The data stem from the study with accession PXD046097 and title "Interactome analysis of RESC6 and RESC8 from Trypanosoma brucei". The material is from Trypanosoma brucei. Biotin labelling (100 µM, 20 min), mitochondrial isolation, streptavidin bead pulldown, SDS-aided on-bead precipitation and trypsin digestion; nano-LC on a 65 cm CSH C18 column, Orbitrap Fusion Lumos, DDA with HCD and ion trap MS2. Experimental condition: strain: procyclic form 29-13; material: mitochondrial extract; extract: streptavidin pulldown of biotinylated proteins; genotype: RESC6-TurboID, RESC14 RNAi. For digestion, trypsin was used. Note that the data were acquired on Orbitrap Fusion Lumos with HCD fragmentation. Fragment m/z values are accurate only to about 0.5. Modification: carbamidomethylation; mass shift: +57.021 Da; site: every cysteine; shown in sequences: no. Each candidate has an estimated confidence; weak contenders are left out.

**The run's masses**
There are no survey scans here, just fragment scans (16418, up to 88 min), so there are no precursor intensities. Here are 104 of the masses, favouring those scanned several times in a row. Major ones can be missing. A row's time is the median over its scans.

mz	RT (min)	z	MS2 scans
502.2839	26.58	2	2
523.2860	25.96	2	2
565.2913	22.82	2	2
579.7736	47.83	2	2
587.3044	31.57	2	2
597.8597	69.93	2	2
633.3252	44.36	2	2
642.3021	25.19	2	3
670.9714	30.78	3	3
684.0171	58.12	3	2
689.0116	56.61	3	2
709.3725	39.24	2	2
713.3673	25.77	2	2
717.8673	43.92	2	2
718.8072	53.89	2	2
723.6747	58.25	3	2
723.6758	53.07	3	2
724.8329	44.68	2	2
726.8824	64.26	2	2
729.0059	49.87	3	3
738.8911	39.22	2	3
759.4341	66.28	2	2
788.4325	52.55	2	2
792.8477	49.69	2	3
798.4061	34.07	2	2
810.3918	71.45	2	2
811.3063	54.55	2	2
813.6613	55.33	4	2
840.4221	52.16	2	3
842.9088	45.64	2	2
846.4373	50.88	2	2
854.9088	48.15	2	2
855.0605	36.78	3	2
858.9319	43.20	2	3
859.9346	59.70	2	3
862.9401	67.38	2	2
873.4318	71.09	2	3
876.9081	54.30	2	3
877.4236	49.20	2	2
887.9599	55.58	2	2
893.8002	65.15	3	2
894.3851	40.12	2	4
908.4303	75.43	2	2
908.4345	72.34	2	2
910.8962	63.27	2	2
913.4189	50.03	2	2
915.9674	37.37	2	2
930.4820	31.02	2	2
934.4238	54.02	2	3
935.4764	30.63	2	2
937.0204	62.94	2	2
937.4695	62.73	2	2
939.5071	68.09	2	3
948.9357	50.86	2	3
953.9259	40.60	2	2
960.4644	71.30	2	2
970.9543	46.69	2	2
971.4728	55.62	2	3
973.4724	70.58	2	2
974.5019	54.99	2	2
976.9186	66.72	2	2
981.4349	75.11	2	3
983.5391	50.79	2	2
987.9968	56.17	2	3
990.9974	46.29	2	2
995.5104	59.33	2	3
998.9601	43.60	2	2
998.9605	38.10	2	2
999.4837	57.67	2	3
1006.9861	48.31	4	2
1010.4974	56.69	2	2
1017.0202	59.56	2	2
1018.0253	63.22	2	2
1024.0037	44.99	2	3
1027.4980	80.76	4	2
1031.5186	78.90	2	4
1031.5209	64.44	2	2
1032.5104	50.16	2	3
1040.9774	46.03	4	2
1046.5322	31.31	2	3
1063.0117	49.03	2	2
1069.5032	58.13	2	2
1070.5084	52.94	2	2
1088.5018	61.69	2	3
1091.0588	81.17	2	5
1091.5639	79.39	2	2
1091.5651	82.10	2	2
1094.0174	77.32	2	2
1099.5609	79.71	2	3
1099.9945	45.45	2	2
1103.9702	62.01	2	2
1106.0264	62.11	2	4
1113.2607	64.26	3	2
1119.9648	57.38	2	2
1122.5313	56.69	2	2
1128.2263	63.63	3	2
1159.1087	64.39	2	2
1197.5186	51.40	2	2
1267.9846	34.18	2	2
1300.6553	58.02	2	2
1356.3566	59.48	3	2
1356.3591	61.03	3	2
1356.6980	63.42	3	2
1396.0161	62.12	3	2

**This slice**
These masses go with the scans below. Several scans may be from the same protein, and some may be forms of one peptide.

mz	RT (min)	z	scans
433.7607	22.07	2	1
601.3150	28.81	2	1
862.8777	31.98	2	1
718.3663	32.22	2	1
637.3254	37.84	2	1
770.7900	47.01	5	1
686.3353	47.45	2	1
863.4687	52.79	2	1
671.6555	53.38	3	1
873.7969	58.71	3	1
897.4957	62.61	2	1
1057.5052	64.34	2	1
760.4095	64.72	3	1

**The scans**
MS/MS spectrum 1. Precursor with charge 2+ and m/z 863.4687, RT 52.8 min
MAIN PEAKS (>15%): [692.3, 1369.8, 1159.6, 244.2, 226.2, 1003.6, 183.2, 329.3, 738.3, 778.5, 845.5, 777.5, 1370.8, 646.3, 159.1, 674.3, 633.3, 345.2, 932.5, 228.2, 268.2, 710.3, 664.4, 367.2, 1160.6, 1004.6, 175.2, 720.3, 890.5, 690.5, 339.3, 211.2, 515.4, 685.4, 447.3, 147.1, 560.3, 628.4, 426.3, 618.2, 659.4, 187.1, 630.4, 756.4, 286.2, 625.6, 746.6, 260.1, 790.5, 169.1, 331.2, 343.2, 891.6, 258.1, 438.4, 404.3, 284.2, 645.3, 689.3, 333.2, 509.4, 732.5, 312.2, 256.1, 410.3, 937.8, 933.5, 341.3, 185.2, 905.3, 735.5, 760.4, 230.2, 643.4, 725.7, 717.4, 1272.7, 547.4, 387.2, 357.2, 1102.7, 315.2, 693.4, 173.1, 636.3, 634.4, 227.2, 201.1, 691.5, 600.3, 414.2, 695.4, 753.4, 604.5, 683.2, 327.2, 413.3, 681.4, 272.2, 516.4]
Top hit: VSGLPIGVAAACDAVTPK
Match confidence: 99%
Source protein: Uncharacterized protein (Tb03.1J15.570, Q57XW6)
Assignments: 147.1: y1, 159.1: a2, 169.1: b2-H2O, 187.1: b2, 226.2: b3-H2O or y2-H2O, 244.2: y2 or b3, 327.2: y3-H2O, 329.3: a4, 339.3: b4-H2O, 345.2: y3, 357.2: b4, 426.3: a5 or y4-H2O, 515.4: y5, 630.4: y6, 685.4: y14 2+, 790.5: y7, 932.5: y9, 933.5: y9 13C, 1003.6: y10, 1004.6: y10 13C, 1102.7: y11, 1159.6: y12, 1160.6: y12 13C, 1272.7: y13, 1369.8: y14, 1370.8: y14 13C

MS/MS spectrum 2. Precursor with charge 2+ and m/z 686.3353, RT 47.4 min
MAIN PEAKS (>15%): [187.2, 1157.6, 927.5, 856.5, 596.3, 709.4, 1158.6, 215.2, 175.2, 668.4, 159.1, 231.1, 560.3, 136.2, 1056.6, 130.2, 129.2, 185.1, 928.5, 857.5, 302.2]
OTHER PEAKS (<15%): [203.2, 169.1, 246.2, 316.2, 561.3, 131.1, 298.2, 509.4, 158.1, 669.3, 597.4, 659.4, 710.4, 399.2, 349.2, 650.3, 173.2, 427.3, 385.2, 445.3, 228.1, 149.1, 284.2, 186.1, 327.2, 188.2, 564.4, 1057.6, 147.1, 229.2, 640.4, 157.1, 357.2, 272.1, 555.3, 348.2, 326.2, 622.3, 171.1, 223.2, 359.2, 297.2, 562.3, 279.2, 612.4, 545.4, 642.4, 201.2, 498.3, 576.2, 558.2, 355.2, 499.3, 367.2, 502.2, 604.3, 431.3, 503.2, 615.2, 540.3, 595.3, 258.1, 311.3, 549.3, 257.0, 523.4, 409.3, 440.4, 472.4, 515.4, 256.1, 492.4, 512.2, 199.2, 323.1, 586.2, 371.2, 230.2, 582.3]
Top hit: TITEAFLSCSSR
Match confidence: 99%
Source protein: Uncharacterized protein (Tb03.1J15.570, Q57XW6)
Assignments: 175.2: y1, 187.2: a2, 215.2: b2, 298.2: b3-H2O, 316.2: b3, 349.2: y3, 355.2: y6 2+, 427.3: b4-H2O, 445.3: b4, 498.3: b5-H2O, 509.4: y4, 596.3: y5, 597.4: y5 13C, 709.4: y6, 710.4: y6 13C, 856.5: y7, 857.5: y7 13C, 927.5: y8, 928.5: y8 13C, 1056.6: y9, 1057.6: y9 13C, 1157.6: y10, 1158.6: y10 13C

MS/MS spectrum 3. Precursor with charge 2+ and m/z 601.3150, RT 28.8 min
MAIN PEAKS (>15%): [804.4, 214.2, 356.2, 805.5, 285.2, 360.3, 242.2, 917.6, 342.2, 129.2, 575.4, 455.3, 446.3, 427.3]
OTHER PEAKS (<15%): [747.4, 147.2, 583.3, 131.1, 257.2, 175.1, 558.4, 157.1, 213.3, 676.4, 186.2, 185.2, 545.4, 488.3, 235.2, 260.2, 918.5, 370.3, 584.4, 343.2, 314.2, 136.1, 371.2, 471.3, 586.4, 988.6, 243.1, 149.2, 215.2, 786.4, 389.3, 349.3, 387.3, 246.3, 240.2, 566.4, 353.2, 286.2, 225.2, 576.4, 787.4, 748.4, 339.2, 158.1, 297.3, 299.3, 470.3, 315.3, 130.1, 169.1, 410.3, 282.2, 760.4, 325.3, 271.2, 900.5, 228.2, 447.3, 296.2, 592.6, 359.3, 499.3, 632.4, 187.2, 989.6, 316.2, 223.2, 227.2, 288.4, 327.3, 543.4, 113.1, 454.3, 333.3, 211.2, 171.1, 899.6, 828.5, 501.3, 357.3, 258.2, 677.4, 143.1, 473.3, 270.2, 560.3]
Top hit: GGVAIGATPESSR
Match confidence: 99%
Source protein: REH2 DRSM domain-containing protein (Tb11.0320, Q4FKH6)
Assignments: 157.1: y1-H2O, 175.1: y1, 186.2: a3, 214.2: b3, 257.2: a4, 285.2: b4, 349.3: y3, 370.3: a5, 427.3: a6, 455.3: b6, 558.4: y5-NH3, 575.4: y5, 576.4: y5 13C, 676.4: y6, 677.4: y6 13C, 747.4: y7, 748.4: y7 13C, 786.4: y8-H2O, 804.4: y8, 805.5: y8 13C, 899.6: y9-H2O, 900.5: y9-NH3, 917.6: y9, 918.5: y9 13C, 988.6: y10, 989.6: y10 13C

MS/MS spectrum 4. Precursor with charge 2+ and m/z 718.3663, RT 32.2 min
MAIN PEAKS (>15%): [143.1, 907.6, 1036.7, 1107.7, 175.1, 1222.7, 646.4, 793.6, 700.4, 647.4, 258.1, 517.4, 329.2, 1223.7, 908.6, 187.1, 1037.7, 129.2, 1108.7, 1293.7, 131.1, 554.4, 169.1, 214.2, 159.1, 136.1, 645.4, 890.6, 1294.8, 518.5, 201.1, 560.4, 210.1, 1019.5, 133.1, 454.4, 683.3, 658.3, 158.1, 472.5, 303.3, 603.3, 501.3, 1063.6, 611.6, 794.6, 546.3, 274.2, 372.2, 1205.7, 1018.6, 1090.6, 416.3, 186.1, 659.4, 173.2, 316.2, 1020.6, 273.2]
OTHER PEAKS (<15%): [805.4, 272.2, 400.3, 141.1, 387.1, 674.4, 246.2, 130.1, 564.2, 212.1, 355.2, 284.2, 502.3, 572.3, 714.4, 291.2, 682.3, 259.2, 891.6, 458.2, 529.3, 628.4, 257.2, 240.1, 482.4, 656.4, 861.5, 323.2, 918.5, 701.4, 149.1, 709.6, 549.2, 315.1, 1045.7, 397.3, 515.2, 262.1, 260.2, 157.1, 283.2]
Top hit: AAADAENFETLKR
Match confidence: 99%
Source protein: Uncharacterized protein (Tb10.61.2210, Q388F2)
Assignments: 143.1: b2, 175.1: y1, 214.2: b3, 303.3: y2, 329.2: b4, 372.2: a5, 397.3: y6 2+, 400.3: b5, 416.3: y3, 454.4: y7 2+, 501.3: a6, 517.4: y4, 529.3: b6, 554.4: y9 2+, 646.4: y5, 709.6: p-H2O 2+, 793.6: y6, 794.6: y6 13C, 890.6: y7-NH3, 891.6: y7-NH3 13C, 907.6: y7, 908.6: y7 13C, 1018.6: y8-H2O, 1019.5: y8-NH3, 1036.7: y8, 1037.7: y8 13C, 1090.6: y9-NH3, 1107.7: y9, 1108.7: y9 13C, 1205.7: y10-NH3, 1222.7: y10, 1223.7: y10 13C, 1293.7: y11, 1294.8: y11 13C

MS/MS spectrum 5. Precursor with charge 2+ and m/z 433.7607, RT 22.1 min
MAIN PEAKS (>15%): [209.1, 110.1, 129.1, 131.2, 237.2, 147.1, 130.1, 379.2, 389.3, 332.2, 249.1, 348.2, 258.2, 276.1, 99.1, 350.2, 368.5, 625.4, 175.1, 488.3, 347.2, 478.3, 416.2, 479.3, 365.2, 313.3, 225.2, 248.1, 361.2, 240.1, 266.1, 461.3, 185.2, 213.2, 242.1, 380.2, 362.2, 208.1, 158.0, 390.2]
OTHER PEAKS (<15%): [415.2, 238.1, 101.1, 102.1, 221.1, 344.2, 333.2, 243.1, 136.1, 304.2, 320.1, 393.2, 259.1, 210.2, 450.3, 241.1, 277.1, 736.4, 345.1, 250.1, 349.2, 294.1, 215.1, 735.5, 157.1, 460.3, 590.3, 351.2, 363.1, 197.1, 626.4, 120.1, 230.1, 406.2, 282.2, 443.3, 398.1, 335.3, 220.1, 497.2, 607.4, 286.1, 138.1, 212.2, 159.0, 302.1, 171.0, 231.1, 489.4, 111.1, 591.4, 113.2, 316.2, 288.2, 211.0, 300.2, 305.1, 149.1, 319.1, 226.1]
Top hit: LQHVIEK
Match confidence: 99%
Source protein: Uncharacterized protein (Tb10.61.2210, Q388F2)
Assignments: 110.1: Imm-H, 129.1: y1-H2O, 147.1: y1, 225.2: b2-NH3, 242.1: b2, 276.1: y2, 361.2: b3-H2O, 379.2: b3, 380.2: b3 13C, 389.3: y3, 390.2: y3 13C, 460.3: b4-H2O, 461.3: b4-NH3, 478.3: b4, 488.3: y4, 489.4: y4 13C, 591.4: b5, 607.4: y5-H2O, 625.4: y5, 626.4: y5 13C, 736.4: y6-NH3

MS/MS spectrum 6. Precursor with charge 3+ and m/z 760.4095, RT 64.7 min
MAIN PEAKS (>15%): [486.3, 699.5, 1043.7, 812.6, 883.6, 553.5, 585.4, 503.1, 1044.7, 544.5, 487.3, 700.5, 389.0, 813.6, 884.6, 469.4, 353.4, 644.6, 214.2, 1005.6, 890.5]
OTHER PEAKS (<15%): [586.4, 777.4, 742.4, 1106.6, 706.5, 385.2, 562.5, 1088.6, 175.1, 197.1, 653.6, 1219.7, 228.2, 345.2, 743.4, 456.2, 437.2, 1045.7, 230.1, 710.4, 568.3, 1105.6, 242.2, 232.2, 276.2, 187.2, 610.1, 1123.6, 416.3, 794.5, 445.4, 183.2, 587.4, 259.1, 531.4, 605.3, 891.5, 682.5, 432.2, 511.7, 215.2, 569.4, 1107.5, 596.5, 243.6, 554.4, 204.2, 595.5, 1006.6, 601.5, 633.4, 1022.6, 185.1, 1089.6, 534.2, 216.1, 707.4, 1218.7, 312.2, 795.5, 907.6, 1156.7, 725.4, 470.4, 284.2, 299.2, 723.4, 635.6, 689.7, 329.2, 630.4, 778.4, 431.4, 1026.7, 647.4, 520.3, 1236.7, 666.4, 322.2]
Top hit: QLCALHAIDTLCALNVPITR
Match confidence: 99%
Source protein: REH2 DRSM domain-containing protein (Tb11.0320, Q4FKH6)
Assignments: 175.1: y1, 214.2: a2, 242.2: b2, 276.2: y2, 385.2: b3-NH3, 469.4: y4-NH3, 470.4: y4-NH3 13C, 486.3: y4, 487.3: y4 13C, 553.5: b10-H2O 2+, 562.5: b10 2+, 568.3: b5-H2O or y5-NH3, 585.4: y5, 682.5: y6-NH3, 699.5: y6, 700.5: y6 13C, 723.4: b6, 725.4: b13-H2O 2+, 777.4: b7-NH3, 778.4: b7-NH3 13C, 794.5: b7, 812.6: y7, 813.6: y7 13C, 883.6: y8, 884.6: y8 13C, 907.6: b8, 1005.6: b9-NH3, 1006.6: b9-NH3 13C, 1022.6: b9, 1026.7: y9-NH3, 1043.7: y9, 1044.7: y9 13C, 1105.6: b10-H2O, 1123.6: b10, 1156.7: y10, 1218.7: b11-H2O, 1236.7: b11

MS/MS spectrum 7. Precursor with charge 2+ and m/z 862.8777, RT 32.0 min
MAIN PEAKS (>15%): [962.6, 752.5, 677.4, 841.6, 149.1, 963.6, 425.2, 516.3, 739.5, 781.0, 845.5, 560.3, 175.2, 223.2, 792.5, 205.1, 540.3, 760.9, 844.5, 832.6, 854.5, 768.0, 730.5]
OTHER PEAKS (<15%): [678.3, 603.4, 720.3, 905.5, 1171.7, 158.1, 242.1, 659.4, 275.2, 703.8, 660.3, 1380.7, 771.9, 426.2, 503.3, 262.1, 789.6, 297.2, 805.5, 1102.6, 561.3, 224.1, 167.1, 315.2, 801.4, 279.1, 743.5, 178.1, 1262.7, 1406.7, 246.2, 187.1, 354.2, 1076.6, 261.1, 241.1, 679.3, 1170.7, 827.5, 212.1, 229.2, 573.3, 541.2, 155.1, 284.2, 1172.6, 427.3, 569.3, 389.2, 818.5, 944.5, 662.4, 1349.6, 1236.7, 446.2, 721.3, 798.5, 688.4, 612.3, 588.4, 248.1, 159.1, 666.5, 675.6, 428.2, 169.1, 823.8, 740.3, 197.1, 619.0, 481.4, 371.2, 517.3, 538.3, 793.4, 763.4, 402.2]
Top hit: FGPGSCR[Deamidated]GLDHDYSR
Match confidence: 90%
Assignments: 158.1: y1-NH3, 175.2: y1, 187.1: b2-H2O, 205.1: b2, 262.1: y2, 284.2: b3-H2O, 425.2: y3, 426.2: y3 13C, 446.2: b5, 540.3: y4, 541.2: y4 13C, 560.3: y9 2+, 588.4: b6-H2O, 659.4: y5-H2O, 677.4: y5, 678.3: y5 13C, 760.9: y13 2+, 763.4: b7, 789.6: y14 2+, 792.5: y6, 793.4: y6 13C, 905.5: y7, 944.5: y8-H2O, 962.6: y8, 963.6: y8 13C, 1102.6: y9-NH3, 1349.6: y11-NH3

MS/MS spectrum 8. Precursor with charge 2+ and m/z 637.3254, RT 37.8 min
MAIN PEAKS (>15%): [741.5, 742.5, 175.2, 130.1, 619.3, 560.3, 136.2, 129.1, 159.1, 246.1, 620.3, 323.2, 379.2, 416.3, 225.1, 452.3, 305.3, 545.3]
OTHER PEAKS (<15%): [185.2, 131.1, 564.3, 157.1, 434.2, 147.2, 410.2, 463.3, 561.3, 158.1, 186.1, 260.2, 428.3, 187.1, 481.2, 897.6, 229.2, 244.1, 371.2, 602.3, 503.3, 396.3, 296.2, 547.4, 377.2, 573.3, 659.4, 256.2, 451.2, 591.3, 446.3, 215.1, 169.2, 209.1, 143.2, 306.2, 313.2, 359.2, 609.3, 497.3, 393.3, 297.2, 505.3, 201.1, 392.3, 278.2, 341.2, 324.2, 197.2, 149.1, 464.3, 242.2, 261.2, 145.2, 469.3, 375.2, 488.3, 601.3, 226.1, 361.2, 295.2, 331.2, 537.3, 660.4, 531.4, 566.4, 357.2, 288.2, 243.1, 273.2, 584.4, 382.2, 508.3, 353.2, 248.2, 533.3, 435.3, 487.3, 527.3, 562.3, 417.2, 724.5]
Top hit: SSSDGVPVEGLAR
Match confidence: 99%
Source protein: Plasma membrane ATPase (Tb10.389.1180, Q388Z3)
Assignments: 147.2: a2, 157.1: b2-H2O or y1-H2O, 175.2: y1 or b2, 229.2: y2-NH3, 244.1: b3-H2O, 246.1: y2, 377.2: b4, 416.3: y4, 417.2: y4 13C, 434.2: b5, 533.3: b6, 545.3: y5, 724.5: y7-NH3, 741.5: y7, 742.5: y7 13C, 897.6: y9

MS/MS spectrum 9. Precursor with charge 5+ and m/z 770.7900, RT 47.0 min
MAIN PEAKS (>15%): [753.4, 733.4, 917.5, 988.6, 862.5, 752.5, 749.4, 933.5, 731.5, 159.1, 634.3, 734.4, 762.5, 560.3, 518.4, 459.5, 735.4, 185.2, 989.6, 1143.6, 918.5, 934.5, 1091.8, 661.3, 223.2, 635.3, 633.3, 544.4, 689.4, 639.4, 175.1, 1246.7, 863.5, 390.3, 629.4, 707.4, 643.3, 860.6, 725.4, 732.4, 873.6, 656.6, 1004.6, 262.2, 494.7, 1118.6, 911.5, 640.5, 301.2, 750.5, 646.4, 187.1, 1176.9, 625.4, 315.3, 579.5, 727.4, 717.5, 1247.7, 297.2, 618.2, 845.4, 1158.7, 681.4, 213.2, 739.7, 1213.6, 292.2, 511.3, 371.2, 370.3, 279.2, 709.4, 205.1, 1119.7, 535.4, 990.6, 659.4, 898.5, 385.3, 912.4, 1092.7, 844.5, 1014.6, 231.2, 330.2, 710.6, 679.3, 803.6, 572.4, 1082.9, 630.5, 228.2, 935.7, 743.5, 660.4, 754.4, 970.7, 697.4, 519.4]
Top hit: ADYKPSSPAALGLGGIAVHSSPSHGFVQNAAESQQQSR
Match confidence: 99%
Source protein: RNA editing complex protein MP61 (Tb09.160.4130, Q38EZ2)
Assignments: 159.1: a2, 175.1: y1, 187.1: b2, 262.2: y2, 390.3: y3, 459.5: b9 2+, 518.4: y4, 646.4: y5, 733.4: y6, 734.4: y6 13C, 749.4: b7, 750.5: b7 13C, 845.4: y7-NH3, 862.5: y7, 863.5: y7 13C, 917.5: b9, 918.5: b9 13C, 933.5: y8, 934.5: y8 13C, 988.6: b10, 989.6: b10 13C, 1004.6: y9, 1091.8: y20 2+, 1118.6: y10, 1119.7: y10 13C, 1158.7: b12, 1176.9: y22 2+, 1246.7: y11, 1247.7: y11 13C

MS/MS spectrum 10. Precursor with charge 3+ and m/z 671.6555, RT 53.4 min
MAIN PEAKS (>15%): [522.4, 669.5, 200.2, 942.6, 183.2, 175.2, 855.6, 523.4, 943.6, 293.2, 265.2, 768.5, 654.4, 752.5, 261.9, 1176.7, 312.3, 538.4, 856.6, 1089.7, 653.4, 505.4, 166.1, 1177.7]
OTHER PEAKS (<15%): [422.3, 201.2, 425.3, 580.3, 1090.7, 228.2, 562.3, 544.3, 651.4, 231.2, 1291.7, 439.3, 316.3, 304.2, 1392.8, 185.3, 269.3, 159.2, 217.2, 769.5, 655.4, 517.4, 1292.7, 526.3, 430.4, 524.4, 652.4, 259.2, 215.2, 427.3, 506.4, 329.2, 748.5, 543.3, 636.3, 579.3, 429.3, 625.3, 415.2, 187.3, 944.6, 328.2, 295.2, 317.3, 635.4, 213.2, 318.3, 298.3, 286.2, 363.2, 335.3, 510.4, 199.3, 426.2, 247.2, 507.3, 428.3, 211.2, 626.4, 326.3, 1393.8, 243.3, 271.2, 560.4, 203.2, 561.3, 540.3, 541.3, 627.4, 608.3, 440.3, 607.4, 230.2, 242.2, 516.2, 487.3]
Top hit: AQYEETDSFSSVFPLHR
Match confidence: 99%
Source protein: Uncharacterized protein (Tb11.02.5570, Q384P8)
Assignments: 175.2: y1, 183.2: b2-NH3, 200.2: b2, 213.2: y3 2+, 261.9: y4 2+, 295.2: y2-NH3, 312.3: y2, 335.3: y5 2+ or a3, 363.2: b3, 425.3: y3, 505.4: y4-NH3, 522.4: y4, 523.4: y4 13C, 669.5: y5, 768.5: y6, 769.5: y6 13C, 855.6: y7, 856.6: y7 13C, 942.6: y8, 943.6: y8 13C, 1089.7: y9, 1090.7: y9 13C, 1176.7: y10, 1177.7: y10 13C, 1291.7: y11, 1292.7: y11 13C, 1392.8: y12, 1393.8: y12 13C

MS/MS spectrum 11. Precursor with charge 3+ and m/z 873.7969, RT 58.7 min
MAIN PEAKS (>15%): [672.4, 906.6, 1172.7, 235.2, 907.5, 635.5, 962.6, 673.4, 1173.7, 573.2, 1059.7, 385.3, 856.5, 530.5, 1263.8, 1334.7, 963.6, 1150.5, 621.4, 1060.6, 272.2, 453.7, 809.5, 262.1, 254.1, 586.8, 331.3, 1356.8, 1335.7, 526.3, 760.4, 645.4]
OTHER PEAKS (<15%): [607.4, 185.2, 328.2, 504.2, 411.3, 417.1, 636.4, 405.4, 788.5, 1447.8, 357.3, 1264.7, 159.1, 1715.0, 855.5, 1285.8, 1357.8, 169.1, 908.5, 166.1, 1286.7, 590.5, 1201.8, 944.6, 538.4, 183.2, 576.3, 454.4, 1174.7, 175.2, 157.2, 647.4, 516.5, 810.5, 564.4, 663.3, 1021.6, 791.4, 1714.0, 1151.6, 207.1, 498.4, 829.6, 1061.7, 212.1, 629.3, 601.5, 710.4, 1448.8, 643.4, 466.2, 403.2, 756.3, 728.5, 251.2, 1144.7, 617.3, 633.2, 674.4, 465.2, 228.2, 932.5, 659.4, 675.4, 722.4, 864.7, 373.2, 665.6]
Top hit: LSALLHPDDPILALEDPHPALEDK
Match confidence: 99%
Source protein: AMP-dependent synthetase/ligase domain-containing protein (Tb06.4M18.120, Q584V5)
Assignments: 183.2: b2-H2O, 262.1: y2, 272.2: b3, 357.3: a4, 373.2: y3-H2O, 385.3: b4, 405.4: y7 2+, 498.4: b5, 504.2: y4, 530.5: b10 2+, 635.5: b6, 636.4: b6 13C, 643.4: b12 2+, 672.4: y6, 673.4: y6 13C, 809.5: y7, 810.5: y7 13C, 829.6: y15 2+ or b8-H2O, 906.6: y8, 907.5: y8 13C, 944.6: y17 2+ or b9-H2O, 962.6: b9, 963.6: b9 13C, 1021.6: y9, 1059.7: b10, 1060.6: b10 13C, 1144.7: a11, 1150.5: y10, 1151.6: y10 13C, 1172.7: b11, 1173.7: b11 13C, 1263.8: y11, 1264.7: y11 13C, 1285.8: b12, 1286.7: b12 13C, 1334.7: y12, 1335.7: y12 13C, 1356.8: b13, 1357.8: b13 13C, 1447.8: y13, 1448.8: y13 13C, 1714.0: b16, 1715.0: b16 13C

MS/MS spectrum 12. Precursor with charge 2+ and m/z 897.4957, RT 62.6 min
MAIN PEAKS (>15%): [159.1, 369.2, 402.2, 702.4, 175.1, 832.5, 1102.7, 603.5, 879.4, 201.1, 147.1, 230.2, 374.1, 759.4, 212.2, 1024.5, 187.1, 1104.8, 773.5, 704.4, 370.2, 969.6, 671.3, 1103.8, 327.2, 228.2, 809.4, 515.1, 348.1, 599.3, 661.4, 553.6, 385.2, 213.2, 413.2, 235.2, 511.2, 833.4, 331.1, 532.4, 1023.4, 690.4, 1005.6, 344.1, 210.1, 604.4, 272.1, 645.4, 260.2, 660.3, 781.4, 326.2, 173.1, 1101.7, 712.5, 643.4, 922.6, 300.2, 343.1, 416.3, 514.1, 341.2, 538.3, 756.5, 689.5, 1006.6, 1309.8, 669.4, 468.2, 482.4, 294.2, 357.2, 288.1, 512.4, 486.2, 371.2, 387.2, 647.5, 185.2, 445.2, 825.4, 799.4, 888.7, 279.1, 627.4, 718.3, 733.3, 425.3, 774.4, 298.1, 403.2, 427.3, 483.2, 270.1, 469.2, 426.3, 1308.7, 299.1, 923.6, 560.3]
Top hit: EAVDALLLHPNDIVFK
Match confidence: 85%
Source protein: Uncharacterized protein (Tb08.30K1.710, Q57TT3)
Assignments: 147.1: y1, 173.1: a2, 201.1: b2, 272.1: a3, 294.2: y2, 300.2: b3, 387.2: a4, 468.2: b5-H2O, 486.2: b5, 599.3: b6, 690.4: y12 2+, 712.5: b7, 825.4: b8, 832.5: y7, 833.4: y7 13C, 888.7: p-H2O 2+, 969.6: y8, 1308.7: y11

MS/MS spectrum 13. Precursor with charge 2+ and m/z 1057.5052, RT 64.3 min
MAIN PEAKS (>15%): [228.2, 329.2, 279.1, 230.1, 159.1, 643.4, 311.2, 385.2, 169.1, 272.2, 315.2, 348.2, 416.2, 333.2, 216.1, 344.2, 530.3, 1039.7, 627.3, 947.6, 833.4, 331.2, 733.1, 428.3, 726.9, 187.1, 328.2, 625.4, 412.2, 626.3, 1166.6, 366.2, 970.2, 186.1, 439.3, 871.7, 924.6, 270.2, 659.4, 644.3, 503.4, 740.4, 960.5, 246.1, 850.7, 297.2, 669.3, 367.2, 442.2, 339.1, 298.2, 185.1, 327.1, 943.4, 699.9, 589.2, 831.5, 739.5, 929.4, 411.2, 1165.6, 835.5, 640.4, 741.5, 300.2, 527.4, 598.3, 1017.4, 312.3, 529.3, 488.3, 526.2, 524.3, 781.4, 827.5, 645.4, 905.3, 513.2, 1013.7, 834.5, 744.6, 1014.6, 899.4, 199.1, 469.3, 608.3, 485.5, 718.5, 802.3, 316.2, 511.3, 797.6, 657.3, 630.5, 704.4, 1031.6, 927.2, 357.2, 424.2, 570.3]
Top hit: unassigned

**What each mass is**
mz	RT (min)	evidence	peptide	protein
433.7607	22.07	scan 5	LQHVIEK	Uncharacterized protein (Q388F2)
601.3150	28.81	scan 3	GGVAIGATPESSR	REH2 DRSM domain-containing protein (Q4FKH6)
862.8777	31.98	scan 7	FGPGSCR[Deamidated]GLDHDYSR	-
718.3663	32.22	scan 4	AAADAENFETLKR	Uncharacterized protein (Q388F2)
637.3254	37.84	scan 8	SSSDGVPVEGLAR	Plasma membrane ATPase (Q388Z3)
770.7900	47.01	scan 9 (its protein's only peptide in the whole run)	ADYKPSSPAALGLGGIAVHSSPSHGFVQNAAESQQQSR	RNA editing complex protein MP61 (Q38EZ2) (rests on one peptide)
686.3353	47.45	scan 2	TITEAFLSCSSR	Tb03.1J15.570
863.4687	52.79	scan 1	VSGLPIGVAAACDAVTPK	Tb03.1J15.570
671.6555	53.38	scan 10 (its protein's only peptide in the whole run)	AQYEETDSFSSVFPLHR	Uncharacterized protein (Q384P8) (rests on one peptide)
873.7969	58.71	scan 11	LSALLHPDDPILALEDPHPALEDK	Tb06.4M18.120
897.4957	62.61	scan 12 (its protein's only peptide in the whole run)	EAVDALLLHPNDIVFK	Tb08.30K1.710 (rests on one peptide)
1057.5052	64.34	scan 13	no label	-
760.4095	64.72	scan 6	QLCALHAIDTLCALNVPITR	REH2 DRSM domain-containing protein (Q4FKH6)

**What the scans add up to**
- Scans 1 and 2: 2 peptides of Uncharacterized protein (Tb03.1J15.570, Q57XW6). These scans cover residues 651-662 and 1107-1124 of its 1425 residues.
- Scans 3 and 6: 2 peptides of REH2 DRSM domain-containing protein (Tb11.0320, Q4FKH6). These scans cover residues 635-667 of its 933 residues.
- Scans 4 and 5: 2 peptides of Uncharacterized protein (Tb10.61.2210, Q388F2). These scans cover residues 155-167 and 226-232 of its 337 residues.